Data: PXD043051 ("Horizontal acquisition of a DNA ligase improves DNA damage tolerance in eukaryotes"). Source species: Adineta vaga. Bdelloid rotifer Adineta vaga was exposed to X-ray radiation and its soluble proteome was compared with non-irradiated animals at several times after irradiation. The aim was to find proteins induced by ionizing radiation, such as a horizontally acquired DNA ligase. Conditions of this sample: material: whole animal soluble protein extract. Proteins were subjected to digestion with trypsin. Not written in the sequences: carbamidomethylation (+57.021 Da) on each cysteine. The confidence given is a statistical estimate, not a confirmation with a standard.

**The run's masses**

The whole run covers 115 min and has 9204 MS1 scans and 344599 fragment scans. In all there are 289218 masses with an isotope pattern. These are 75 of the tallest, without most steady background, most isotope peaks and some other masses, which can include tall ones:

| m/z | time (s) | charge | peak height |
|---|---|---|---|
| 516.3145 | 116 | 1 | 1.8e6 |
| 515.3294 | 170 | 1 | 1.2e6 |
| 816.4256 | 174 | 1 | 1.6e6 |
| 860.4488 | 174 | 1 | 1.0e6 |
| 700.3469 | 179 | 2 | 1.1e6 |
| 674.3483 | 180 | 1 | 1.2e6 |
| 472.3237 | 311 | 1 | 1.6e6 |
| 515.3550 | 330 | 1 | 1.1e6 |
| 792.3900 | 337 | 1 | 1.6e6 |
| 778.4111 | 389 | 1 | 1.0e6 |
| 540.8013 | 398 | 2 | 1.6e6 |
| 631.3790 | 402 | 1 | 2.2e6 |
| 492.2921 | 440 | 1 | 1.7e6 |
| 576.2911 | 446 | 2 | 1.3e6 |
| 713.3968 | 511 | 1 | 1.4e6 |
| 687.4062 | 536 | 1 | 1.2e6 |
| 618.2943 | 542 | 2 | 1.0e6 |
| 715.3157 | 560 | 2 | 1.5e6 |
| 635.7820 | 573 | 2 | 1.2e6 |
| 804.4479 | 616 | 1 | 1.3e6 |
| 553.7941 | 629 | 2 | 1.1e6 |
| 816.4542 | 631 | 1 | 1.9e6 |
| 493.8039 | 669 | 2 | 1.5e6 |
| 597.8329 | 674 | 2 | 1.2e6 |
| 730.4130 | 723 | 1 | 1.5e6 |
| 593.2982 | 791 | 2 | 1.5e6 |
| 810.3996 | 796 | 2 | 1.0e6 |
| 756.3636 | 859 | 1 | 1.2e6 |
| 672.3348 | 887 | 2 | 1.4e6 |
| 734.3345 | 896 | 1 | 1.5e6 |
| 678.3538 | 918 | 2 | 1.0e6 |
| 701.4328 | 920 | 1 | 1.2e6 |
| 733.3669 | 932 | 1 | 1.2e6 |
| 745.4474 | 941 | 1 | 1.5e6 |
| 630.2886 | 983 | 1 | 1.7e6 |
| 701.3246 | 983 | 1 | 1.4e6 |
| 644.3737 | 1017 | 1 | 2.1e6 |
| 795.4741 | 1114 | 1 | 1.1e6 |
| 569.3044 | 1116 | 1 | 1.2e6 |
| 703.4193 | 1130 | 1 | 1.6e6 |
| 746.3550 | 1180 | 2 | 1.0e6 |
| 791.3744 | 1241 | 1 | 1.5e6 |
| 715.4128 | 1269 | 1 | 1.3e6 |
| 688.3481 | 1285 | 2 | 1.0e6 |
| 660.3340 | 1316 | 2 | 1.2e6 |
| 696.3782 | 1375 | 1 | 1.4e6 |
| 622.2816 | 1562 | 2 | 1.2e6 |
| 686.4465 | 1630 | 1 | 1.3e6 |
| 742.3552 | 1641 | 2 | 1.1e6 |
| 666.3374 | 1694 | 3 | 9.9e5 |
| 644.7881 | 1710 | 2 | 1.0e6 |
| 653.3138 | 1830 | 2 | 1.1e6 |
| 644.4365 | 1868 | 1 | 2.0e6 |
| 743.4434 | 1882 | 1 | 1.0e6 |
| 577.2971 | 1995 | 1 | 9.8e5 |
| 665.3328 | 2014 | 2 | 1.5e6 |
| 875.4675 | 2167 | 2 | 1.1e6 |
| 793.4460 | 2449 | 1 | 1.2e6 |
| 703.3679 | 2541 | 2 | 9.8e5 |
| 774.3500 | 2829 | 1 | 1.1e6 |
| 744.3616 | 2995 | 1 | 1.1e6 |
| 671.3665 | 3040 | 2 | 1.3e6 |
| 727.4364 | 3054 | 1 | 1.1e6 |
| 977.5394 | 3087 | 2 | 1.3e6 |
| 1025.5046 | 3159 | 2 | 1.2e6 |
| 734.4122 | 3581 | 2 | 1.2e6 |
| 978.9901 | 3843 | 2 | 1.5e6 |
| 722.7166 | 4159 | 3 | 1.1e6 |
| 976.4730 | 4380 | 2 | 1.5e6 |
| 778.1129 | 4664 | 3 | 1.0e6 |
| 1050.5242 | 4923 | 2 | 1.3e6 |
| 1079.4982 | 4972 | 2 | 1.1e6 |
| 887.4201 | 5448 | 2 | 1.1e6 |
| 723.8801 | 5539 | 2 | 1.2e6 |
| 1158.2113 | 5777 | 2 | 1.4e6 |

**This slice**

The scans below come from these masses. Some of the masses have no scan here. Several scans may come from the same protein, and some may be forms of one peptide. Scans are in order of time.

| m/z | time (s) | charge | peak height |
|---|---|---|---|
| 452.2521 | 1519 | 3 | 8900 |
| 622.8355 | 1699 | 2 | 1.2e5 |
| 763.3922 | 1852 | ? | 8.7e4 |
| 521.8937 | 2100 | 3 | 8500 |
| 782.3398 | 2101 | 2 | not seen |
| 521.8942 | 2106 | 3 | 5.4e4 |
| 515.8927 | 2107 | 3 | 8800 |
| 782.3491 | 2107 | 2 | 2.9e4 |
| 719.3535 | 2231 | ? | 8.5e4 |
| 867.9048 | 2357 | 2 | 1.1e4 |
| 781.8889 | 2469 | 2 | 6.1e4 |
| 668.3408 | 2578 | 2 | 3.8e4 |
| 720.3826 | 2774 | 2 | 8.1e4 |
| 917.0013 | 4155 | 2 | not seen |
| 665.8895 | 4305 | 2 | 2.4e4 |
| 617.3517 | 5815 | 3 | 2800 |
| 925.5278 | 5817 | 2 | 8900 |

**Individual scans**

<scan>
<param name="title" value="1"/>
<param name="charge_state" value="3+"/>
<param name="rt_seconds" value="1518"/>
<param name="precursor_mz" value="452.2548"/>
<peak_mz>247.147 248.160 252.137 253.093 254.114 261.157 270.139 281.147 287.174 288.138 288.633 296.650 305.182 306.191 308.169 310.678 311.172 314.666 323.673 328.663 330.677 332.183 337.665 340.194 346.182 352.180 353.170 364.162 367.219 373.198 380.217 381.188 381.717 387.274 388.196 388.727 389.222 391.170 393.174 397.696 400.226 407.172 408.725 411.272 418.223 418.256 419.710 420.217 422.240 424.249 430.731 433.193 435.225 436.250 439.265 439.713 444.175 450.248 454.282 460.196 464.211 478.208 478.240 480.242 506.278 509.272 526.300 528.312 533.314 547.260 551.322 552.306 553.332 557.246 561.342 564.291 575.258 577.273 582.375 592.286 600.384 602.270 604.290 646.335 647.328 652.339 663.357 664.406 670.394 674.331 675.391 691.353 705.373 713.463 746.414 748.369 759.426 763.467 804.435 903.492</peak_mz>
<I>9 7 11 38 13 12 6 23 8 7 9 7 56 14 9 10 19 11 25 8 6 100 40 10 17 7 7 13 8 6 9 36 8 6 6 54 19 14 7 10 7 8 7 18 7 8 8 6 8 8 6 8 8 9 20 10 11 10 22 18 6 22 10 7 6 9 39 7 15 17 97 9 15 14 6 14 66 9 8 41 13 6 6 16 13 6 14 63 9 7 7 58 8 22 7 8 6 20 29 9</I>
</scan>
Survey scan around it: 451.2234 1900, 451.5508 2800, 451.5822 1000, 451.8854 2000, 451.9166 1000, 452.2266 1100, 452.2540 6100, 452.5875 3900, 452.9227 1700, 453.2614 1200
Peaks accounted for: 551.322 is y5; 575.258 is b5-17; 664.406 is y6; 691.353 is b6; 305.182 is y3; 592.286 is b5; 337.665 is b6-17^2+; 253.093 is b2; 381.188 is b3; 804.435 is b7; 763.467 is y7; 439.265 is y8^2+; 311.172 is int(PNV); 346.182 is b6^2+; 533.314 is y5-18; 564.291 is a5; 663.357 is a6; 364.162 is b3-17; 450.248 is a4; 478.240 is b4; 247.147 is int(VF); 903.492 is b8; 670.394 is int(PNVIVF); 435.225 is y4-17; 287.174 is y3-18; 674.331 is b6-17; 248.160 is y2; 288.138 is b5-17^2+; 296.650 is b5^2+
Match: HDKPNVIVFGTK
Assignment confidence: confident

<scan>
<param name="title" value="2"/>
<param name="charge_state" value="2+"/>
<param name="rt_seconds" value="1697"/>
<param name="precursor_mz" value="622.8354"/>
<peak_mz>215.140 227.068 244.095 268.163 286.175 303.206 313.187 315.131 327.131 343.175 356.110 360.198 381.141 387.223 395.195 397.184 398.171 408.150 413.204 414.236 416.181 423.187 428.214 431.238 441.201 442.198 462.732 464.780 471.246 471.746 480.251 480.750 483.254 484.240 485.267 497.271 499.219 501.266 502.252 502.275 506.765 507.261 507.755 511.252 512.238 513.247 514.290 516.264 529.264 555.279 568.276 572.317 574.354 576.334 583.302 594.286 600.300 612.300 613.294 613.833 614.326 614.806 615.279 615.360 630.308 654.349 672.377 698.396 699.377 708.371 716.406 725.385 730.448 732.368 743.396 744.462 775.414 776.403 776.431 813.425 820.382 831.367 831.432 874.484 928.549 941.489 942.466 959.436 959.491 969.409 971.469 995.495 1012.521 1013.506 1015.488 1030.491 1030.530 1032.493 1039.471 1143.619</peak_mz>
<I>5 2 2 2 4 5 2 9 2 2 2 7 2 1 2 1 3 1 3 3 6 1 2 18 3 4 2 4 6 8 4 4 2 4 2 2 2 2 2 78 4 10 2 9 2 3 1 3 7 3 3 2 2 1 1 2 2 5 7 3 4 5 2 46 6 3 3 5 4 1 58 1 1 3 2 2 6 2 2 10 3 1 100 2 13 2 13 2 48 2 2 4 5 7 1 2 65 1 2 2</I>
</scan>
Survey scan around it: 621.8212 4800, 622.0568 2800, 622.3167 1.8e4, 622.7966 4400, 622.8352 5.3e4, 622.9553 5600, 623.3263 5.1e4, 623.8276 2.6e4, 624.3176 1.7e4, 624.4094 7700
Peaks accounted for: 831.432 is y8; 502.275 is y5; 1030.530 is y10; 716.406 is y7; 959.491 is y9; 615.360 is y6; 431.238 is y4; 942.466 is y9-17; 507.261 is y10-17^2+; 813.425 is y8-18; 315.131 is int(AQD); 511.252 is b5-18; 1013.506 is y10-17; 529.264 is b5; 360.198 is y3; 416.181 is int(AQDT); 471.246 is y9-18^2+; 630.308 is b6; 1012.521 is y10-18; 612.300 is b6-18; 698.396 is y7-18; 215.140 is b2; 614.326 is p-17^2+; 506.765 is y10-18^2+; 286.175 is b3; 480.750 is y9^2+ M+1; 480.251 is y9^2+; 699.377 is y7-17; 414.236 is b4; 613.833 is p-18^2+; 512.238 is b5-17; 572.317 is y11^2+; 941.489 is y9-18; 343.175 is y3-17; 313.187 is int(LAQ); 268.163 is b3-18; 244.095 is int(QD); 1143.619 is y11; 428.214 is int(LAQD); 743.396 is b7; 501.266 is a5; 725.385 is b7-18
Match: TLAQDTIAANAR
Assignment confidence: confident

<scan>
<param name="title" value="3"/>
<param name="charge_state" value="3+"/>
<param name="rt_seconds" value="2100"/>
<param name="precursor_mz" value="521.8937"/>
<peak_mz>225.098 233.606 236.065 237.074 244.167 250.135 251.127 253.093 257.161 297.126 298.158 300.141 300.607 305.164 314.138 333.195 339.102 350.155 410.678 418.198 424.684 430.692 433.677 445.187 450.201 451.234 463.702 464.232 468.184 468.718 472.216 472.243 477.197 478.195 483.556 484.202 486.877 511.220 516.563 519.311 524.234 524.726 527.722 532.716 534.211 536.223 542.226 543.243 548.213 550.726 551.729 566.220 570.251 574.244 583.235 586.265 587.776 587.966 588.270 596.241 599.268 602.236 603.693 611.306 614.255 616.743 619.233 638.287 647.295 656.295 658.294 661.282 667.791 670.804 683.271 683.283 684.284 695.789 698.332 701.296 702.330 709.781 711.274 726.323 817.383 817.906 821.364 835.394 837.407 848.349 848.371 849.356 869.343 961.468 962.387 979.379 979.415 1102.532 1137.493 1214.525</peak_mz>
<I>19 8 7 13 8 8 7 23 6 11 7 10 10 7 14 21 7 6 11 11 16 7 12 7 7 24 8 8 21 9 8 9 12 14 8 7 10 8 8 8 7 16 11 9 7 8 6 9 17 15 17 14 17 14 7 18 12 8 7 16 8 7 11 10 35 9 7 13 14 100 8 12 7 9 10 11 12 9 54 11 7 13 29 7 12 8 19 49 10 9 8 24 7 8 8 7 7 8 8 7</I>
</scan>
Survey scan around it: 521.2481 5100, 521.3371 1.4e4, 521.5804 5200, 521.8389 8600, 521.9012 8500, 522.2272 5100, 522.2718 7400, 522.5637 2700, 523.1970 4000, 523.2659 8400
Peaks accounted for: 656.295 is y10^2+; 698.332 is y5; 835.394 is y6; 614.255 is int(PESYH); 711.274 is b6-18; 253.093 is b2; 333.195 is y2; 468.184 is b8-18^2+; 225.098 is a2; 548.213 is b5-18; 550.726 is b9^2+; 566.220 is b5; 647.295 is y10-18^2+; 817.383 is y6-18; 477.197 is b8^2+; 433.677 is b7^2+; 418.198 is y6^2+; 611.306 is y4; 543.243 is y8^2+; 464.232 is y3; 1214.525 is y9
Match: DHPESYHSFMWK
Assignment confidence: confident

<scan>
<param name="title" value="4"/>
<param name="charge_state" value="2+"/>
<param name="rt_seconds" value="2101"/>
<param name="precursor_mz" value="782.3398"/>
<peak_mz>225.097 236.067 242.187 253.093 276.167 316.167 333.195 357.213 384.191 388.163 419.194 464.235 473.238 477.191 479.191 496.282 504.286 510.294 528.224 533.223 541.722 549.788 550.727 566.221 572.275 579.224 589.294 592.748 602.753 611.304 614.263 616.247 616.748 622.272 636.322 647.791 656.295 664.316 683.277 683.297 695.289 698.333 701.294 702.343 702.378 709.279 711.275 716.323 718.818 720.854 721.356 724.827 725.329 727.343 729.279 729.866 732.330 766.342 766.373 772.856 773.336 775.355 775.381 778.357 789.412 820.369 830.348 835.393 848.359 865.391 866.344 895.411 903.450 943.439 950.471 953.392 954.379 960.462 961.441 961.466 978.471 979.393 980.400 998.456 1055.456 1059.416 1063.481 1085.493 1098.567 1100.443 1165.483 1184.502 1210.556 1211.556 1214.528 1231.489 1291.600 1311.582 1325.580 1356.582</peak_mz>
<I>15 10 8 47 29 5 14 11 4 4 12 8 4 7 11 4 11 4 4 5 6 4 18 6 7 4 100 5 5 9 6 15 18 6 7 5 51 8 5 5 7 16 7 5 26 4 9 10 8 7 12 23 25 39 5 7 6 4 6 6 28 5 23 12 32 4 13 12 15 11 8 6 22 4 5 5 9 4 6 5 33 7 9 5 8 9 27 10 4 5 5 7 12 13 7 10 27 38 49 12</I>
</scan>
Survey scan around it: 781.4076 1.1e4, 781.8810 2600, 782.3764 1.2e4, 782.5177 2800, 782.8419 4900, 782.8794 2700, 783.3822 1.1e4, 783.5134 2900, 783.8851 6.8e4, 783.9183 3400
Same neutral mass as scan 3, in a different charge state and at about the same time. Shared peaks include that scan's b9^2+, y2, y3, y4, y5, y6, y9 and y10^2+.
Peaks accounted for: 656.295 is y10^2+; 253.093 is b2; 1311.582 is y10; 773.336 is p-18^2+; 725.329 is y11^2+ M+1; 724.827 is y11^2+; 550.727 is b9^2+; 616.748 is b10^2+ M+1; 698.333 is y5; 225.097 is a2; 616.247 is b10^2+; 333.195 is y2; 835.393 is y6; 479.191 is b4; 1231.489 is b10; 1085.493 is y8; 711.275 is b6-18; 611.304 is y4; 464.235 is y3; 866.344 is b7; 1214.528 is y9; 701.294 is a6; 477.191 is b8^2+; 541.722 is b9-18^2+; 566.221 is b5; 729.279 is b6; 1100.443 is b9; 647.791 is y10-17^2+; 998.456 is y7; 316.167 is y2-17; 388.163 is int(SYH); 709.279 is b11^2+
Match: DHPESYHSFMWK
Assignment confidence: confident

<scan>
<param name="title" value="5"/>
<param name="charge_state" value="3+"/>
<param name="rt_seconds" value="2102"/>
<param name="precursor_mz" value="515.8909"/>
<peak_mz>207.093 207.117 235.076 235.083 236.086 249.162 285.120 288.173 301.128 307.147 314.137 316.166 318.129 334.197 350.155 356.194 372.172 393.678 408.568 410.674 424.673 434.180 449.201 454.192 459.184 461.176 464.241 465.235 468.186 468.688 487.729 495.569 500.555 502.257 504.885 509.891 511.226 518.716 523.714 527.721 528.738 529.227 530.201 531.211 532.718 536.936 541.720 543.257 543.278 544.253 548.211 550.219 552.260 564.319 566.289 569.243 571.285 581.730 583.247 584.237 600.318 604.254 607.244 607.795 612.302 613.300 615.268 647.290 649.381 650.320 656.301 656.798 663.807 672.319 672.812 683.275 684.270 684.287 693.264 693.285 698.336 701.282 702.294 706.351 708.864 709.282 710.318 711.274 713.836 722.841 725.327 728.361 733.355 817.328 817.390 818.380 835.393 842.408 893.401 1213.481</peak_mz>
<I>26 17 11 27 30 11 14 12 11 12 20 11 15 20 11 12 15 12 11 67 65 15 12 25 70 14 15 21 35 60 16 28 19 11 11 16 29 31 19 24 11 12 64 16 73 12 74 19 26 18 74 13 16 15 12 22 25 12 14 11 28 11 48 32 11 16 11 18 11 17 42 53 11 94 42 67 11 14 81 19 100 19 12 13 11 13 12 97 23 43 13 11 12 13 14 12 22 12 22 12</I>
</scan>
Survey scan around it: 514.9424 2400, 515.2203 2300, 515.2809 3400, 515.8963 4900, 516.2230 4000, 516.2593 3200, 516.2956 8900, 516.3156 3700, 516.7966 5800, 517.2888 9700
Against scan 3, this peptide measures about 18.01 Da lighter. Recurring here: that scan's y3, y5, y6 and y10^2+. Shifted by that mass, divided by the ion's charge: that scan's b2 to 235.083, b5 to 548.211, b7^2+ to 424.673, b8^2+ to 468.186, b9^2+ to 541.720.
Peaks accounted for: 698.336 is y5; 711.274 is b6; 693.264 is b6-18; 548.211 is b5; 541.720 is b9^2+; 532.718 is b9-18^2+; 459.184 is b8-18^2+; 424.673 is b7^2+; 530.201 is b5-18; 656.798 is y10^2+ M+1; 607.244 is b10^2+; 656.301 is y10^2+; 468.186 is b8^2+; 235.083 is b2; 835.393 is y6; 314.137 is int(PES); 543.257 is y8^2+; 647.290 is y10-18^2+; 509.891 is p-18^3+; 464.241 is y3; 817.390 is y6-18; 461.176 is b4; 818.380 is y6-17; 1213.481 is b10; 316.166 is y2-17
Match: D[Dehydrated]HPESYHSFMWK
Assignment confidence: leaning
Also possible: DHPE[Dehydrated]SYHSFMWK, doubtful
Positional isomers that this scan does not fully resolve.

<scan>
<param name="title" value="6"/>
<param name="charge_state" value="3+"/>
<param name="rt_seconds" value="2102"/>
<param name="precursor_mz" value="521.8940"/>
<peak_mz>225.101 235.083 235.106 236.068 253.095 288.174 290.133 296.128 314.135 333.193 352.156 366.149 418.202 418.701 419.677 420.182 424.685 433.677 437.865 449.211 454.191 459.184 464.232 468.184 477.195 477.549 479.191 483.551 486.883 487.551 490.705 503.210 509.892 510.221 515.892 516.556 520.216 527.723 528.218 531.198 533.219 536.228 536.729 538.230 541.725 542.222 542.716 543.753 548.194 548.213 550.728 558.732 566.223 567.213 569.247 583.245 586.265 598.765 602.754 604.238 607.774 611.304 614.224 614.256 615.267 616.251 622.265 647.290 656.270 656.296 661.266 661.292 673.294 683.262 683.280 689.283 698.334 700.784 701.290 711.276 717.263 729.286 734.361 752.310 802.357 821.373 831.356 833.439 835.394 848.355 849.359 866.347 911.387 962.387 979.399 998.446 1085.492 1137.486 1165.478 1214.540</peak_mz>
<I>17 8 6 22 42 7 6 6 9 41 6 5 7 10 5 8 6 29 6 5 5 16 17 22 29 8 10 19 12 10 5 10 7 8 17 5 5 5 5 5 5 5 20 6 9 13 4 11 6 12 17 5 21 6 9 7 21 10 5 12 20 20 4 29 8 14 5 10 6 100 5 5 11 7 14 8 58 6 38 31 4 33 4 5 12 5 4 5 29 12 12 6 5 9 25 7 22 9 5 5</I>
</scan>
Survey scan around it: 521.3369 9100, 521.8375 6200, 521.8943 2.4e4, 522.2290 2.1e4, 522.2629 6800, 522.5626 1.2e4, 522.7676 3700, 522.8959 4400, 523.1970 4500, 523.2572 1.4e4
Same precursor as scan 3 and at about the same time. Recurring here: that scan's y2, y3, y4, y5, y6, y6^2+, y9 and y10^2+.
Peaks accounted for: 656.296 is y10^2+; 698.334 is y5; 253.095 is b2; 333.193 is y2; 701.290 is a6; 729.286 is b6; 711.276 is b6-18; 477.195 is b8^2+; 835.394 is y6; 433.677 is b7^2+; 614.256 is int(PESYH); 1085.492 is y8; 468.184 is b8-18^2+; 566.223 is b5; 607.774 is y9^2+; 611.304 is y4; 483.551 is y11^3+; 464.232 is y3; 515.892 is p-18^3+; 550.728 is b9^2+; 225.101 is a2; 616.251 is b10^2+; 548.213 is b5-18; 647.290 is y10-18^2+; 598.765 is y9-18^2+; 479.191 is b4; 503.210 is int(HSFM); 541.725 is b9-18^2+; 314.135 is int(PES); 235.083 is b2-18; 418.202 is y6^2+; 998.446 is y7; 538.230 is a5; 437.865 is y10^3+; 866.347 is b7; 296.128 is int(PES-18); 1214.540 is y9; 366.149 is int(SFM)
Match: DHPESYHSFMWK
Assignment confidence: confident

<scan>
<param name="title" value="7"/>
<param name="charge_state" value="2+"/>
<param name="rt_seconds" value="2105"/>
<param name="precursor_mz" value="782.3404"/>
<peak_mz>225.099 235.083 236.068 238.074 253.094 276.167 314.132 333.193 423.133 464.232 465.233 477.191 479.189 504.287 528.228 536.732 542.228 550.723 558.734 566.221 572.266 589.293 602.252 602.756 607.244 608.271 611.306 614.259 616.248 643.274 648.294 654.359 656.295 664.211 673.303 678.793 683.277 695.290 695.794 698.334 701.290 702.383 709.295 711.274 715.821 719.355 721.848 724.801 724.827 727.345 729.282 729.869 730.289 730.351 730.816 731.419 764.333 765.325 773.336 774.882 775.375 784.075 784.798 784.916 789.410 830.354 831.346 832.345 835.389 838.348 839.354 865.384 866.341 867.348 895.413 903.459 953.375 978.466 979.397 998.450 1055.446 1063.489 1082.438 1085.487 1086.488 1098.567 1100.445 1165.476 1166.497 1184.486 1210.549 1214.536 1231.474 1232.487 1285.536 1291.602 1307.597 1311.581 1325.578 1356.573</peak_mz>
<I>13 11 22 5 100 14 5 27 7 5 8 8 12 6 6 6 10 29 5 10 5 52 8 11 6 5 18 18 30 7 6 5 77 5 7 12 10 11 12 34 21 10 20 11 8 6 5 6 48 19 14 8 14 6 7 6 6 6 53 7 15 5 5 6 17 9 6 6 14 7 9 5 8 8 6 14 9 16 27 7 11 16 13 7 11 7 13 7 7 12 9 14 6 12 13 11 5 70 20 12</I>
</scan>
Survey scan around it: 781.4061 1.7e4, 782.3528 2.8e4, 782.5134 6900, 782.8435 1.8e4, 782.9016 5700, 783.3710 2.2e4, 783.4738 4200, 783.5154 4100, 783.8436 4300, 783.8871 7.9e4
The same precursor as scan 4 and at about the same time. The peaks in common include that scan's y5, y6, y7, y8, y9, y10, y10^2+ and y11^2+.
Peaks accounted for: 253.094 is b2; 656.295 is y10^2+; 1311.581 is y10; 773.336 is p-18^2+; 724.827 is y11^2+; 698.334 is y5; 616.248 is b10^2+; 550.723 is b9^2+; 333.193 is y2; 701.290 is a6; 709.295 is b11^2+; 614.259 is int(PESYH); 611.306 is y4; 1214.536 is y9; 729.282 is b6; 835.389 is y6; 1082.438 is b9-18; 1100.445 is b9; 225.099 is a2; 479.189 is b4; 235.083 is b2-18; 711.274 is b6-18; 566.221 is b5; 953.375 is b8; 715.821 is y11-18^2+; 867.348 is b7 M+1; 866.341 is b7; 477.191 is b8^2+; 1085.487 is y8; 998.450 is y7; 838.348 is a7; 607.244 is b10-18^2+; 1231.474 is b10; 464.232 is y3
Match: DHPESYHSFMWK
Assignment confidence: confident

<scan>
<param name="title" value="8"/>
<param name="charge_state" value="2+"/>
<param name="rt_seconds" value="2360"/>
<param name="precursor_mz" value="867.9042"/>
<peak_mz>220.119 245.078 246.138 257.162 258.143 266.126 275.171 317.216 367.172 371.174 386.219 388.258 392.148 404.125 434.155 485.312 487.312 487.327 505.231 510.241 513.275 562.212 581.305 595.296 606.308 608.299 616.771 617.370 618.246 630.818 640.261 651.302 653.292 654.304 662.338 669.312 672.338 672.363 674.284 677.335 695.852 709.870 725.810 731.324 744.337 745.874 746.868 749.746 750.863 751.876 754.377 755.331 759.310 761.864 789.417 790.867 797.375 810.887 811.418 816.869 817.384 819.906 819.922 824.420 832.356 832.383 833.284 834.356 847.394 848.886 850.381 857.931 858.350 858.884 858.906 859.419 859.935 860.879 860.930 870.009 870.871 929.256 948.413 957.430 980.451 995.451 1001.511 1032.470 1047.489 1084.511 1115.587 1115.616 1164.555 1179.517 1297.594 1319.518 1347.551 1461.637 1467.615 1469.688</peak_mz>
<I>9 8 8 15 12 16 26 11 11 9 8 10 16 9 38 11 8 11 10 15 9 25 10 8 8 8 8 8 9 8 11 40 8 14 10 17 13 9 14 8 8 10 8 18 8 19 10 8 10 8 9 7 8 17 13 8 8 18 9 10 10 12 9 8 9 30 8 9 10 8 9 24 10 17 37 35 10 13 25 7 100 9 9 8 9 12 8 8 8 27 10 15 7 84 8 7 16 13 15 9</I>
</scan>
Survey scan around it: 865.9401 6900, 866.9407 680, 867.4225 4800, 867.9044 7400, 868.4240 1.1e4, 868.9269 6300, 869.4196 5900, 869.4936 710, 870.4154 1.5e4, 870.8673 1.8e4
Peaks accounted for: nothing assigned
Match: unidentified

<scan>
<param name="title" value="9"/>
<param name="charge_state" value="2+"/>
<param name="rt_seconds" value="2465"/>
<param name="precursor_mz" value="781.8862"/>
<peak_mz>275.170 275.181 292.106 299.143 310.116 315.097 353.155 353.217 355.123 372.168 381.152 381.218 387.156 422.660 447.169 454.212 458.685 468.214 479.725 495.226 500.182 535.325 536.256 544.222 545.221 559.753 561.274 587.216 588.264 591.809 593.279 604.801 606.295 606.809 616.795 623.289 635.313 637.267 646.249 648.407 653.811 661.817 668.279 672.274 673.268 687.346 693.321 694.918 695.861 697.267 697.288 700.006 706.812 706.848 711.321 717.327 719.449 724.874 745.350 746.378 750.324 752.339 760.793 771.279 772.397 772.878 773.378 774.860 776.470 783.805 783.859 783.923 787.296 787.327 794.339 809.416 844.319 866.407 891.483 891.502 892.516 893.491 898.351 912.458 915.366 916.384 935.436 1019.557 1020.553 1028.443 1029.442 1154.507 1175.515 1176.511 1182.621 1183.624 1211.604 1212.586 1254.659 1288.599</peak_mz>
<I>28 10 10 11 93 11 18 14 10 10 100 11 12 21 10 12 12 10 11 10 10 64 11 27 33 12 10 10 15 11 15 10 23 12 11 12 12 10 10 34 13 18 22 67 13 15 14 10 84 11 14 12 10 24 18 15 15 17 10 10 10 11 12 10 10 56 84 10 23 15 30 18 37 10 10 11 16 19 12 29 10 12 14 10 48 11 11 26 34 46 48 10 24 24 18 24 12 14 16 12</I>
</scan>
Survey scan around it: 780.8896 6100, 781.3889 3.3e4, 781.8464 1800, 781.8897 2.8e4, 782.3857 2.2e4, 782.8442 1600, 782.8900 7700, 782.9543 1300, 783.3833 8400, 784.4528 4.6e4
Peaks accounted for: 381.152 is b4; 310.116 is b3; 773.378 is p-17^2+; 695.861 is y12^2+; 672.274 is b6; 535.325 is y4; 772.878 is p-18^2+; 915.366 is b9; 1029.442 is b10 M+1; 1028.443 is b10; 787.296 is b7; 648.407 is y5; 891.502 is y8; 275.170 is y2; 544.222 is b5; 1019.557 is y9; 1176.511 is b11 M+1; 1175.515 is b11; 1183.624 is y10 M+1; 776.470 is y7; 422.660 is b8^2+; 353.155 is a4; 1182.621 is y10; 844.319 is b8; 588.264 is b11^2+; 719.449 is y6; 687.346 is y12-17^2+; 1288.599 is b12; 591.809 is y10^2+; 292.106 is b3-18; 372.168 is int(HAY)
Match: DGHAYQDGALFIQK
Assignment confidence: confident

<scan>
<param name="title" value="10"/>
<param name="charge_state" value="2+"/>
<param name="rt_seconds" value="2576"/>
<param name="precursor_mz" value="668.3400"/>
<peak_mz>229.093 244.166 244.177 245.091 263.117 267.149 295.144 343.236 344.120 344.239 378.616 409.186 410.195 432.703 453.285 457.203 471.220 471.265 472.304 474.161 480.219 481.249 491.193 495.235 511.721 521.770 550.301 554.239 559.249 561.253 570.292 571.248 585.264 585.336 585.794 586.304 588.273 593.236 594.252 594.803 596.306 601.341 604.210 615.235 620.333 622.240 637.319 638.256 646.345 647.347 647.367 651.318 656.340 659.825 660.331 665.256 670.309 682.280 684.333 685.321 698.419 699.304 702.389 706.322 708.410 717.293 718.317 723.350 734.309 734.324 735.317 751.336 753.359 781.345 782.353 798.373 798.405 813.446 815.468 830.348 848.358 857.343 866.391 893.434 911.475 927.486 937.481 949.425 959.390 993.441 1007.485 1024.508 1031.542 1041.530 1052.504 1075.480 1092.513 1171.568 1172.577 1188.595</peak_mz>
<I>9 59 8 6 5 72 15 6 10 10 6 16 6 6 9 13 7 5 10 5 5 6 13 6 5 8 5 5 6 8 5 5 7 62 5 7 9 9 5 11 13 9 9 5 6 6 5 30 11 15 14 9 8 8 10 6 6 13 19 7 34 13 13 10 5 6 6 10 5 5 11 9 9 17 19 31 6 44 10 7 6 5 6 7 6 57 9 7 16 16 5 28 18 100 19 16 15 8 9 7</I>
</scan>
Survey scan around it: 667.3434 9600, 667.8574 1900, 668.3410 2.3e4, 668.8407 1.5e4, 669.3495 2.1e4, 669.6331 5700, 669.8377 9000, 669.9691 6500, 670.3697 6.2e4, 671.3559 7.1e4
Peaks accounted for: 1041.530 is y9; 267.149 is a2; 585.336 is y5; 244.166 is y2; 927.486 is y8; 813.446 is y7; 698.419 is y6; 638.256 is b5; 1024.508 is y9-17; 1075.480 is b9-17; 409.186 is b3; 993.441 is b8; 295.144 is b2; 1092.513 is b9; 457.203 is int(NNDI); 594.803 is y10^2+; 344.120 is int(NND); 660.331 is p-17^2+ M+1; 723.350 is a6; 751.336 is b6; 229.093 is int(NN); 453.285 is y4-18; 659.825 is p-17^2+; 1188.595 is y10; 471.220 is int(DINQ); 848.358 is b7-17; 343.236 is y3; 734.309 is b6-17; 585.794 is y10-18^2+
Match: FFNNDINQVPK
Assignment confidence: confident

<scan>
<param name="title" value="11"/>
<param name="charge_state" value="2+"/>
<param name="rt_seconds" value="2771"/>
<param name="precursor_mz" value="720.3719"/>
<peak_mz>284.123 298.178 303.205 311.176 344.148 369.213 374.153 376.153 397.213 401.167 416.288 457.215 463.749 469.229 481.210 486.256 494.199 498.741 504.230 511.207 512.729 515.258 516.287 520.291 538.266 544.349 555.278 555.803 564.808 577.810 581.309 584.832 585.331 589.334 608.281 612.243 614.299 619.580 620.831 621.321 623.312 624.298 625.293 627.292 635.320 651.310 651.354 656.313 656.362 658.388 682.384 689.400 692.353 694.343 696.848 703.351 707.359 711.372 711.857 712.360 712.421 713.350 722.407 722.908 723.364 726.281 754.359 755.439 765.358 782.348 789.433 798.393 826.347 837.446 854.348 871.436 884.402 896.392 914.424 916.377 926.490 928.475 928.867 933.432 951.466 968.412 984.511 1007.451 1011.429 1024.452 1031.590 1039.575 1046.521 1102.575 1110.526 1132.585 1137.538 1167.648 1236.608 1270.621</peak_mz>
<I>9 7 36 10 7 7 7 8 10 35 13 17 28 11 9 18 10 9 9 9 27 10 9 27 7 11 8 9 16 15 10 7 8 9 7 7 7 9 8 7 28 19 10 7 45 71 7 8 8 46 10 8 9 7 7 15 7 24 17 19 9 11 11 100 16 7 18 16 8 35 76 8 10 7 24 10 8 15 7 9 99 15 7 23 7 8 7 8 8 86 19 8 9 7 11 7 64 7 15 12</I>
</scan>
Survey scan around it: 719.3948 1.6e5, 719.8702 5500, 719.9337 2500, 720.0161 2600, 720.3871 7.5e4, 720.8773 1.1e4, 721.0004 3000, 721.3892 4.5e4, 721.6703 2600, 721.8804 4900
Peaks accounted for: 926.490 is y8; 1024.452 is b9; 789.433 is y7; 651.310 is b6; 1137.538 is b10; 658.388 is y6; 635.320 is y11^2+; 303.205 is y3; 401.167 is b4; 782.348 is b7; 463.749 is y8^2+; 623.312 is a6; 512.729 is b9^2+; 520.291 is y9^2+; 711.372 is p-18^2+; 712.360 is p-17^2+ M+1; 754.359 is a7; 711.857 is p-17^2+; 577.810 is y10^2+; 896.392 is b8; 1236.608 is b11; 416.288 is y4; 544.349 is y5; 511.207 is int(HMNQ); 1039.575 is y9; 374.153 is int(MNQ); 344.148 is int(IDD)
Match: GIDDIHMNQIVGK
Assignment confidence: confident

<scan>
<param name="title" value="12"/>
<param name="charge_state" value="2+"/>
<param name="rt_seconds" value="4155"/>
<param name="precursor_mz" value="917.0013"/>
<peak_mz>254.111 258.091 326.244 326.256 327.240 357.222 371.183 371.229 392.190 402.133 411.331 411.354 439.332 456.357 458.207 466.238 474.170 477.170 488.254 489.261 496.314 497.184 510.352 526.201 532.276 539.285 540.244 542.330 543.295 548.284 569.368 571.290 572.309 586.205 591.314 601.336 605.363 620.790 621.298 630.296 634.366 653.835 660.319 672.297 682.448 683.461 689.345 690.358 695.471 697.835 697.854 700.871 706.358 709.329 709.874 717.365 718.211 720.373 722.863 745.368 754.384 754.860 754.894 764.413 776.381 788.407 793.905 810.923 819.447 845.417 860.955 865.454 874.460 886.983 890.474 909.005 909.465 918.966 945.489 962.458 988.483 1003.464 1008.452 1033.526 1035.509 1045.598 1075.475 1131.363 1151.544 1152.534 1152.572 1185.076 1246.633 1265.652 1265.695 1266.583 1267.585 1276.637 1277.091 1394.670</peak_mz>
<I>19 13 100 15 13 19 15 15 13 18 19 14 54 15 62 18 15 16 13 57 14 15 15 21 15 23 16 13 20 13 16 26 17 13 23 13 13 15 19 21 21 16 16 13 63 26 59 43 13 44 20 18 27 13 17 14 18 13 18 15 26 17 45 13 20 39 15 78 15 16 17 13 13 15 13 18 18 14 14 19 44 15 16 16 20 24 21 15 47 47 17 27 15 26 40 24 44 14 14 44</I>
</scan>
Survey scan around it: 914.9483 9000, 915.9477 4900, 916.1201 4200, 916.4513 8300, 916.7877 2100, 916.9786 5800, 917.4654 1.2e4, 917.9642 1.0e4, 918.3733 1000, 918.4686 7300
Peaks accounted for: 326.244 is b3; 810.923 is y14^2+; 682.448 is b6; 689.345 is y6; 489.261 is y4; 439.332 is b4; 1151.544 is y10; 1394.670 is y12; 697.835 is y12^2+; 988.483 is y9; 788.407 is y7; 754.384 is y13^2+; 1266.583 is y11; 1045.598 is b9; 411.331 is a4; 745.368 is y13-18^2+; 672.297 is y6-17
Match: LVILKDYAEVAEWGAR
Assignment confidence: confident

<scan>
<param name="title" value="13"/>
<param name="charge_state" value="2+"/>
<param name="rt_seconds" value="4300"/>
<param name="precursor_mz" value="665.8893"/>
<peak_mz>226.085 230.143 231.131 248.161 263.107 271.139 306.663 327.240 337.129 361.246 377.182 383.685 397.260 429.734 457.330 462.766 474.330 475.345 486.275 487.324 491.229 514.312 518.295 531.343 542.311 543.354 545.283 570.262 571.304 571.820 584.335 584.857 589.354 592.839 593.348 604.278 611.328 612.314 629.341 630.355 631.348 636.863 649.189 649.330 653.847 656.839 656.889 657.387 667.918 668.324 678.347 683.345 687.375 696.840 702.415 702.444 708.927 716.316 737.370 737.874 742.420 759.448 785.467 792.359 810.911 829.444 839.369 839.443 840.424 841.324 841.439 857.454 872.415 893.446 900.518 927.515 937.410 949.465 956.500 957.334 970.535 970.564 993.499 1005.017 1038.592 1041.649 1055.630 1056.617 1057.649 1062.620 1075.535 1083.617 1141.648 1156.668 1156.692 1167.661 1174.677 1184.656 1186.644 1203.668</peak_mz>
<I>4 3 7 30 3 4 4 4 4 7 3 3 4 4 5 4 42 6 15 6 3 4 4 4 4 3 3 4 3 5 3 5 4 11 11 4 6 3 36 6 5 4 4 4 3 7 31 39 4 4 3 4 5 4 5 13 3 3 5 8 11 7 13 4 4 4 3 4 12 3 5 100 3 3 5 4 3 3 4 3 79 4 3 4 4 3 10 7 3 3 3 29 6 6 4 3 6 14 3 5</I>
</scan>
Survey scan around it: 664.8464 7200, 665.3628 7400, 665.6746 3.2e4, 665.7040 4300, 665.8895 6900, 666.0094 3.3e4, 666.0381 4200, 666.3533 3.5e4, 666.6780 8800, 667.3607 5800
Peaks accounted for: 857.454 is b7; 970.535 is b8; 474.330 is y4; 657.387 is p-17^2+; 629.341 is b5; 656.889 is p-18^2+; 248.161 is y2; 1083.617 is b9; 1184.656 is b10; 702.444 is y6; 840.424 is b7-17; 592.839 is b10^2+; 742.420 is b6; 1055.630 is a9; 361.246 is y3; 231.131 is y2-17; 1156.668 is y10-18; 611.328 is b5-18; 1174.677 is y10; 306.663 is b5-17^2+; 542.311 is b9^2+; 514.312 is b4; 839.443 is b7-18; 589.354 is y5; 612.314 is b5-17; 1167.661 is b10-17; 584.335 is b10-17^2+
Match: RPIFDIDLLTK
Assignment confidence: confident

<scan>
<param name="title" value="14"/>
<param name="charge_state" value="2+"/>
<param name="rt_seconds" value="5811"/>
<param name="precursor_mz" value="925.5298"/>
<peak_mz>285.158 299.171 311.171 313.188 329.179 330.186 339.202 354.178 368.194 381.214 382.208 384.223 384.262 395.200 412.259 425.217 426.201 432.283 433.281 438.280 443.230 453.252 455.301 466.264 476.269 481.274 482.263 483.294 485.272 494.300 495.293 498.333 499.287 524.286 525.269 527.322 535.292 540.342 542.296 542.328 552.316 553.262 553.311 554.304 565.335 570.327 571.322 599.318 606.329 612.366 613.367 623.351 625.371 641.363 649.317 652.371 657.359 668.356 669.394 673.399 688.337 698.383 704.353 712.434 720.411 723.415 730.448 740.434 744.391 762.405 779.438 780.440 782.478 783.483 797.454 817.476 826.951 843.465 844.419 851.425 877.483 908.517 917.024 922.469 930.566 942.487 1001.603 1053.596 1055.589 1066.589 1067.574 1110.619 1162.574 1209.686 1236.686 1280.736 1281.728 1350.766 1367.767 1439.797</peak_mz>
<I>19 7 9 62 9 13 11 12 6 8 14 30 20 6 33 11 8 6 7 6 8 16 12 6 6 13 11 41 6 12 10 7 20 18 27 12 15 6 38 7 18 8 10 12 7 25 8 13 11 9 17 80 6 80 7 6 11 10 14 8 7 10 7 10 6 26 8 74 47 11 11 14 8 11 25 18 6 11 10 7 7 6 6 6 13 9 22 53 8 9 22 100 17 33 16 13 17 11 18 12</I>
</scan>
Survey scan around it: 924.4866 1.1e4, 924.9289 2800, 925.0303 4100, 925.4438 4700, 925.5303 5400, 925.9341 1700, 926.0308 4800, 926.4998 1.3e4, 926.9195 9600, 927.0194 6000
Peaks accounted for: 1110.619 is y10; 641.363 is b7; 623.351 is b7-18; 740.434 is b8; 1053.596 is y9; 744.391 is y6; 1209.686 is y11; 723.415 is b8-17; 797.454 is b9; 285.158 is int(NVA); 613.367 is a7; 494.300 is y4; 843.465 is y7; 779.438 is b9-18; 657.359 is y5; 712.434 is a8; 311.171 is int(GVGP); 381.214 is y3; 877.483 is b10-17; 917.024 is p-17^2+
Match: VINVASGVGPLVSYLFSK
Assignment confidence: fairly confident
Probably co-isolated: LSFIENFALSGVAAVVSK, charge 2, m/z 926.52; its peaks: 432.283 is y4; 730.448 is y8; 817.476 is y9; 922.469 is b8; 930.566 is y10; 1001.603 is y11

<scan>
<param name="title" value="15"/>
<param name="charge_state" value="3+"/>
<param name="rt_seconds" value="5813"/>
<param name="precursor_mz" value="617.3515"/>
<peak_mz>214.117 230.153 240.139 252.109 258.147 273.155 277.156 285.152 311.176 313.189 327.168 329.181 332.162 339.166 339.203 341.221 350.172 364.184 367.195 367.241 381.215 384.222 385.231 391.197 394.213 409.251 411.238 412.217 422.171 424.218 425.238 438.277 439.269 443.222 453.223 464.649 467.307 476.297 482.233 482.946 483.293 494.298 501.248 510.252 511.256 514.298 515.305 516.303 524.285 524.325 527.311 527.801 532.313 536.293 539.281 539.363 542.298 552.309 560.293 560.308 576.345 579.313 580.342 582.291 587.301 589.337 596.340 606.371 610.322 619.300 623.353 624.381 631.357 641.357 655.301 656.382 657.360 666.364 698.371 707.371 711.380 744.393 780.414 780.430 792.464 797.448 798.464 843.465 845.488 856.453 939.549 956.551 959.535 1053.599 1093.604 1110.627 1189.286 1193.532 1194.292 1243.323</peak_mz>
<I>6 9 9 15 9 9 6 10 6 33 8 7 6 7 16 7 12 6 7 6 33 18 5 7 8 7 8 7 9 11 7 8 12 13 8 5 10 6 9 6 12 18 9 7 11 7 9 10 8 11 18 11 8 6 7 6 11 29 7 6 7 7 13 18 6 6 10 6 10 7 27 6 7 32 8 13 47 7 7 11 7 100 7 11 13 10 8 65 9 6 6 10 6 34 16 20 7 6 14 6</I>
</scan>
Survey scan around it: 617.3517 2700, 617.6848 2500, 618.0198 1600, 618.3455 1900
Same neutral mass as scan 14, at another charge and at about the same time. Recurring here: scan 14's b9, y3, y4, y5, y6, y7, y9 and y10.
Peaks accounted for: 744.393 is y6; 843.465 is y7; 657.360 is y5; 1053.599 is y9; 381.215 is y3; 641.357 is b7; 623.353 is b7-18; 1110.627 is y10; 494.298 is y4; 527.311 is y9^2+; 1093.604 is y10-17; 350.172 is int(VSY); 511.256 is int(SYLF); 780.430 is b9-17; 596.340 is y11-18^2+; 956.551 is y8; 797.448 is b9; 258.147 is int(VAS); 329.181 is y5^2+; 409.251 is b4-17; 560.308 is int(PLVSY); 332.162 is int(VSY-18); 364.184 is y3-17
Match: VINVASGVGPLVSYLFSK
Assignment confidence: confident

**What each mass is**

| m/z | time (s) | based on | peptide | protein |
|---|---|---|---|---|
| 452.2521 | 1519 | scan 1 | HDKPNVIVFGTK | Uncharacterized protein (A0A815F7B8) |
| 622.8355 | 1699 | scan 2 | TLAQDTIAANAR | Glucosamine-6-phosphate isomerase (A0A814XE53) |
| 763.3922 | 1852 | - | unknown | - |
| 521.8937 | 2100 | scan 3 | DHPESYHSFMWK | a variant or close relative of Glucosamine-6-phosphate isomerase (A0A814XE53) |
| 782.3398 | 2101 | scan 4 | DHPESYHSFMWK | a variant or close relative of Glucosamine-6-phosphate isomerase (A0A814XE53) |
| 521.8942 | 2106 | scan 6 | DHPESYHSFMWK | a variant or close relative of Glucosamine-6-phosphate isomerase (A0A814XE53) |
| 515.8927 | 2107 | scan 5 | D[Dehydrated]HPESYHSFMWK (site uncertain) | a variant or close relative of Glucosamine-6-phosphate isomerase (A0A814XE53) |
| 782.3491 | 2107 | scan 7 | DHPESYHSFMWK | a variant or close relative of Glucosamine-6-phosphate isomerase (A0A814XE53) |
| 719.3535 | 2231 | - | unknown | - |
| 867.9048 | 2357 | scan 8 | unknown | - |
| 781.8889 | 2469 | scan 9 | DGHAYQDGALFIQK | Uncharacterized protein (A0A815F7B8) |
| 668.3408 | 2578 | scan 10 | FFNNDINQVPK | Glucosamine-6-phosphate isomerase (A0A814XE53) |
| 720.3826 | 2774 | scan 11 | GIDDIHMNQIVGK | Uncharacterized protein (A0A815F7B8) |
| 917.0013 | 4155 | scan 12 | LVILKDYAEVAEWGAR | Glucosamine-6-phosphate isomerase (A0A814XE53) |
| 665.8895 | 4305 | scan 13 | RPIFDIDLLTK | a variant or close relative of Uncharacterized protein (A0A815F7B8) |
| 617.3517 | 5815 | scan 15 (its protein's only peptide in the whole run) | VINVASGVGPLVSYLFSK | Uncharacterized protein (A0A814FYZ3) (rests on one peptide) |
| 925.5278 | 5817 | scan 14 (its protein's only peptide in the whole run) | VINVASGVGPLVSYLFSK | Uncharacterized protein (A0A814FYZ3) (rests on one peptide) |

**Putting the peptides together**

- Scans 1, 9, 11 and 13: 4 peptides of Uncharacterized protein (EDS130_LOCUS31381, A0A815F7B8, Adineta ricciae) or of its close relatives.
- Scans 2, 3, 4, 5, 6, 7, 10 and 12: 4 peptides of Glucosamine-6-phosphate isomerase (XAT740_LOCUS24337, A0A814XE53, Adineta ricciae) or of its close relatives.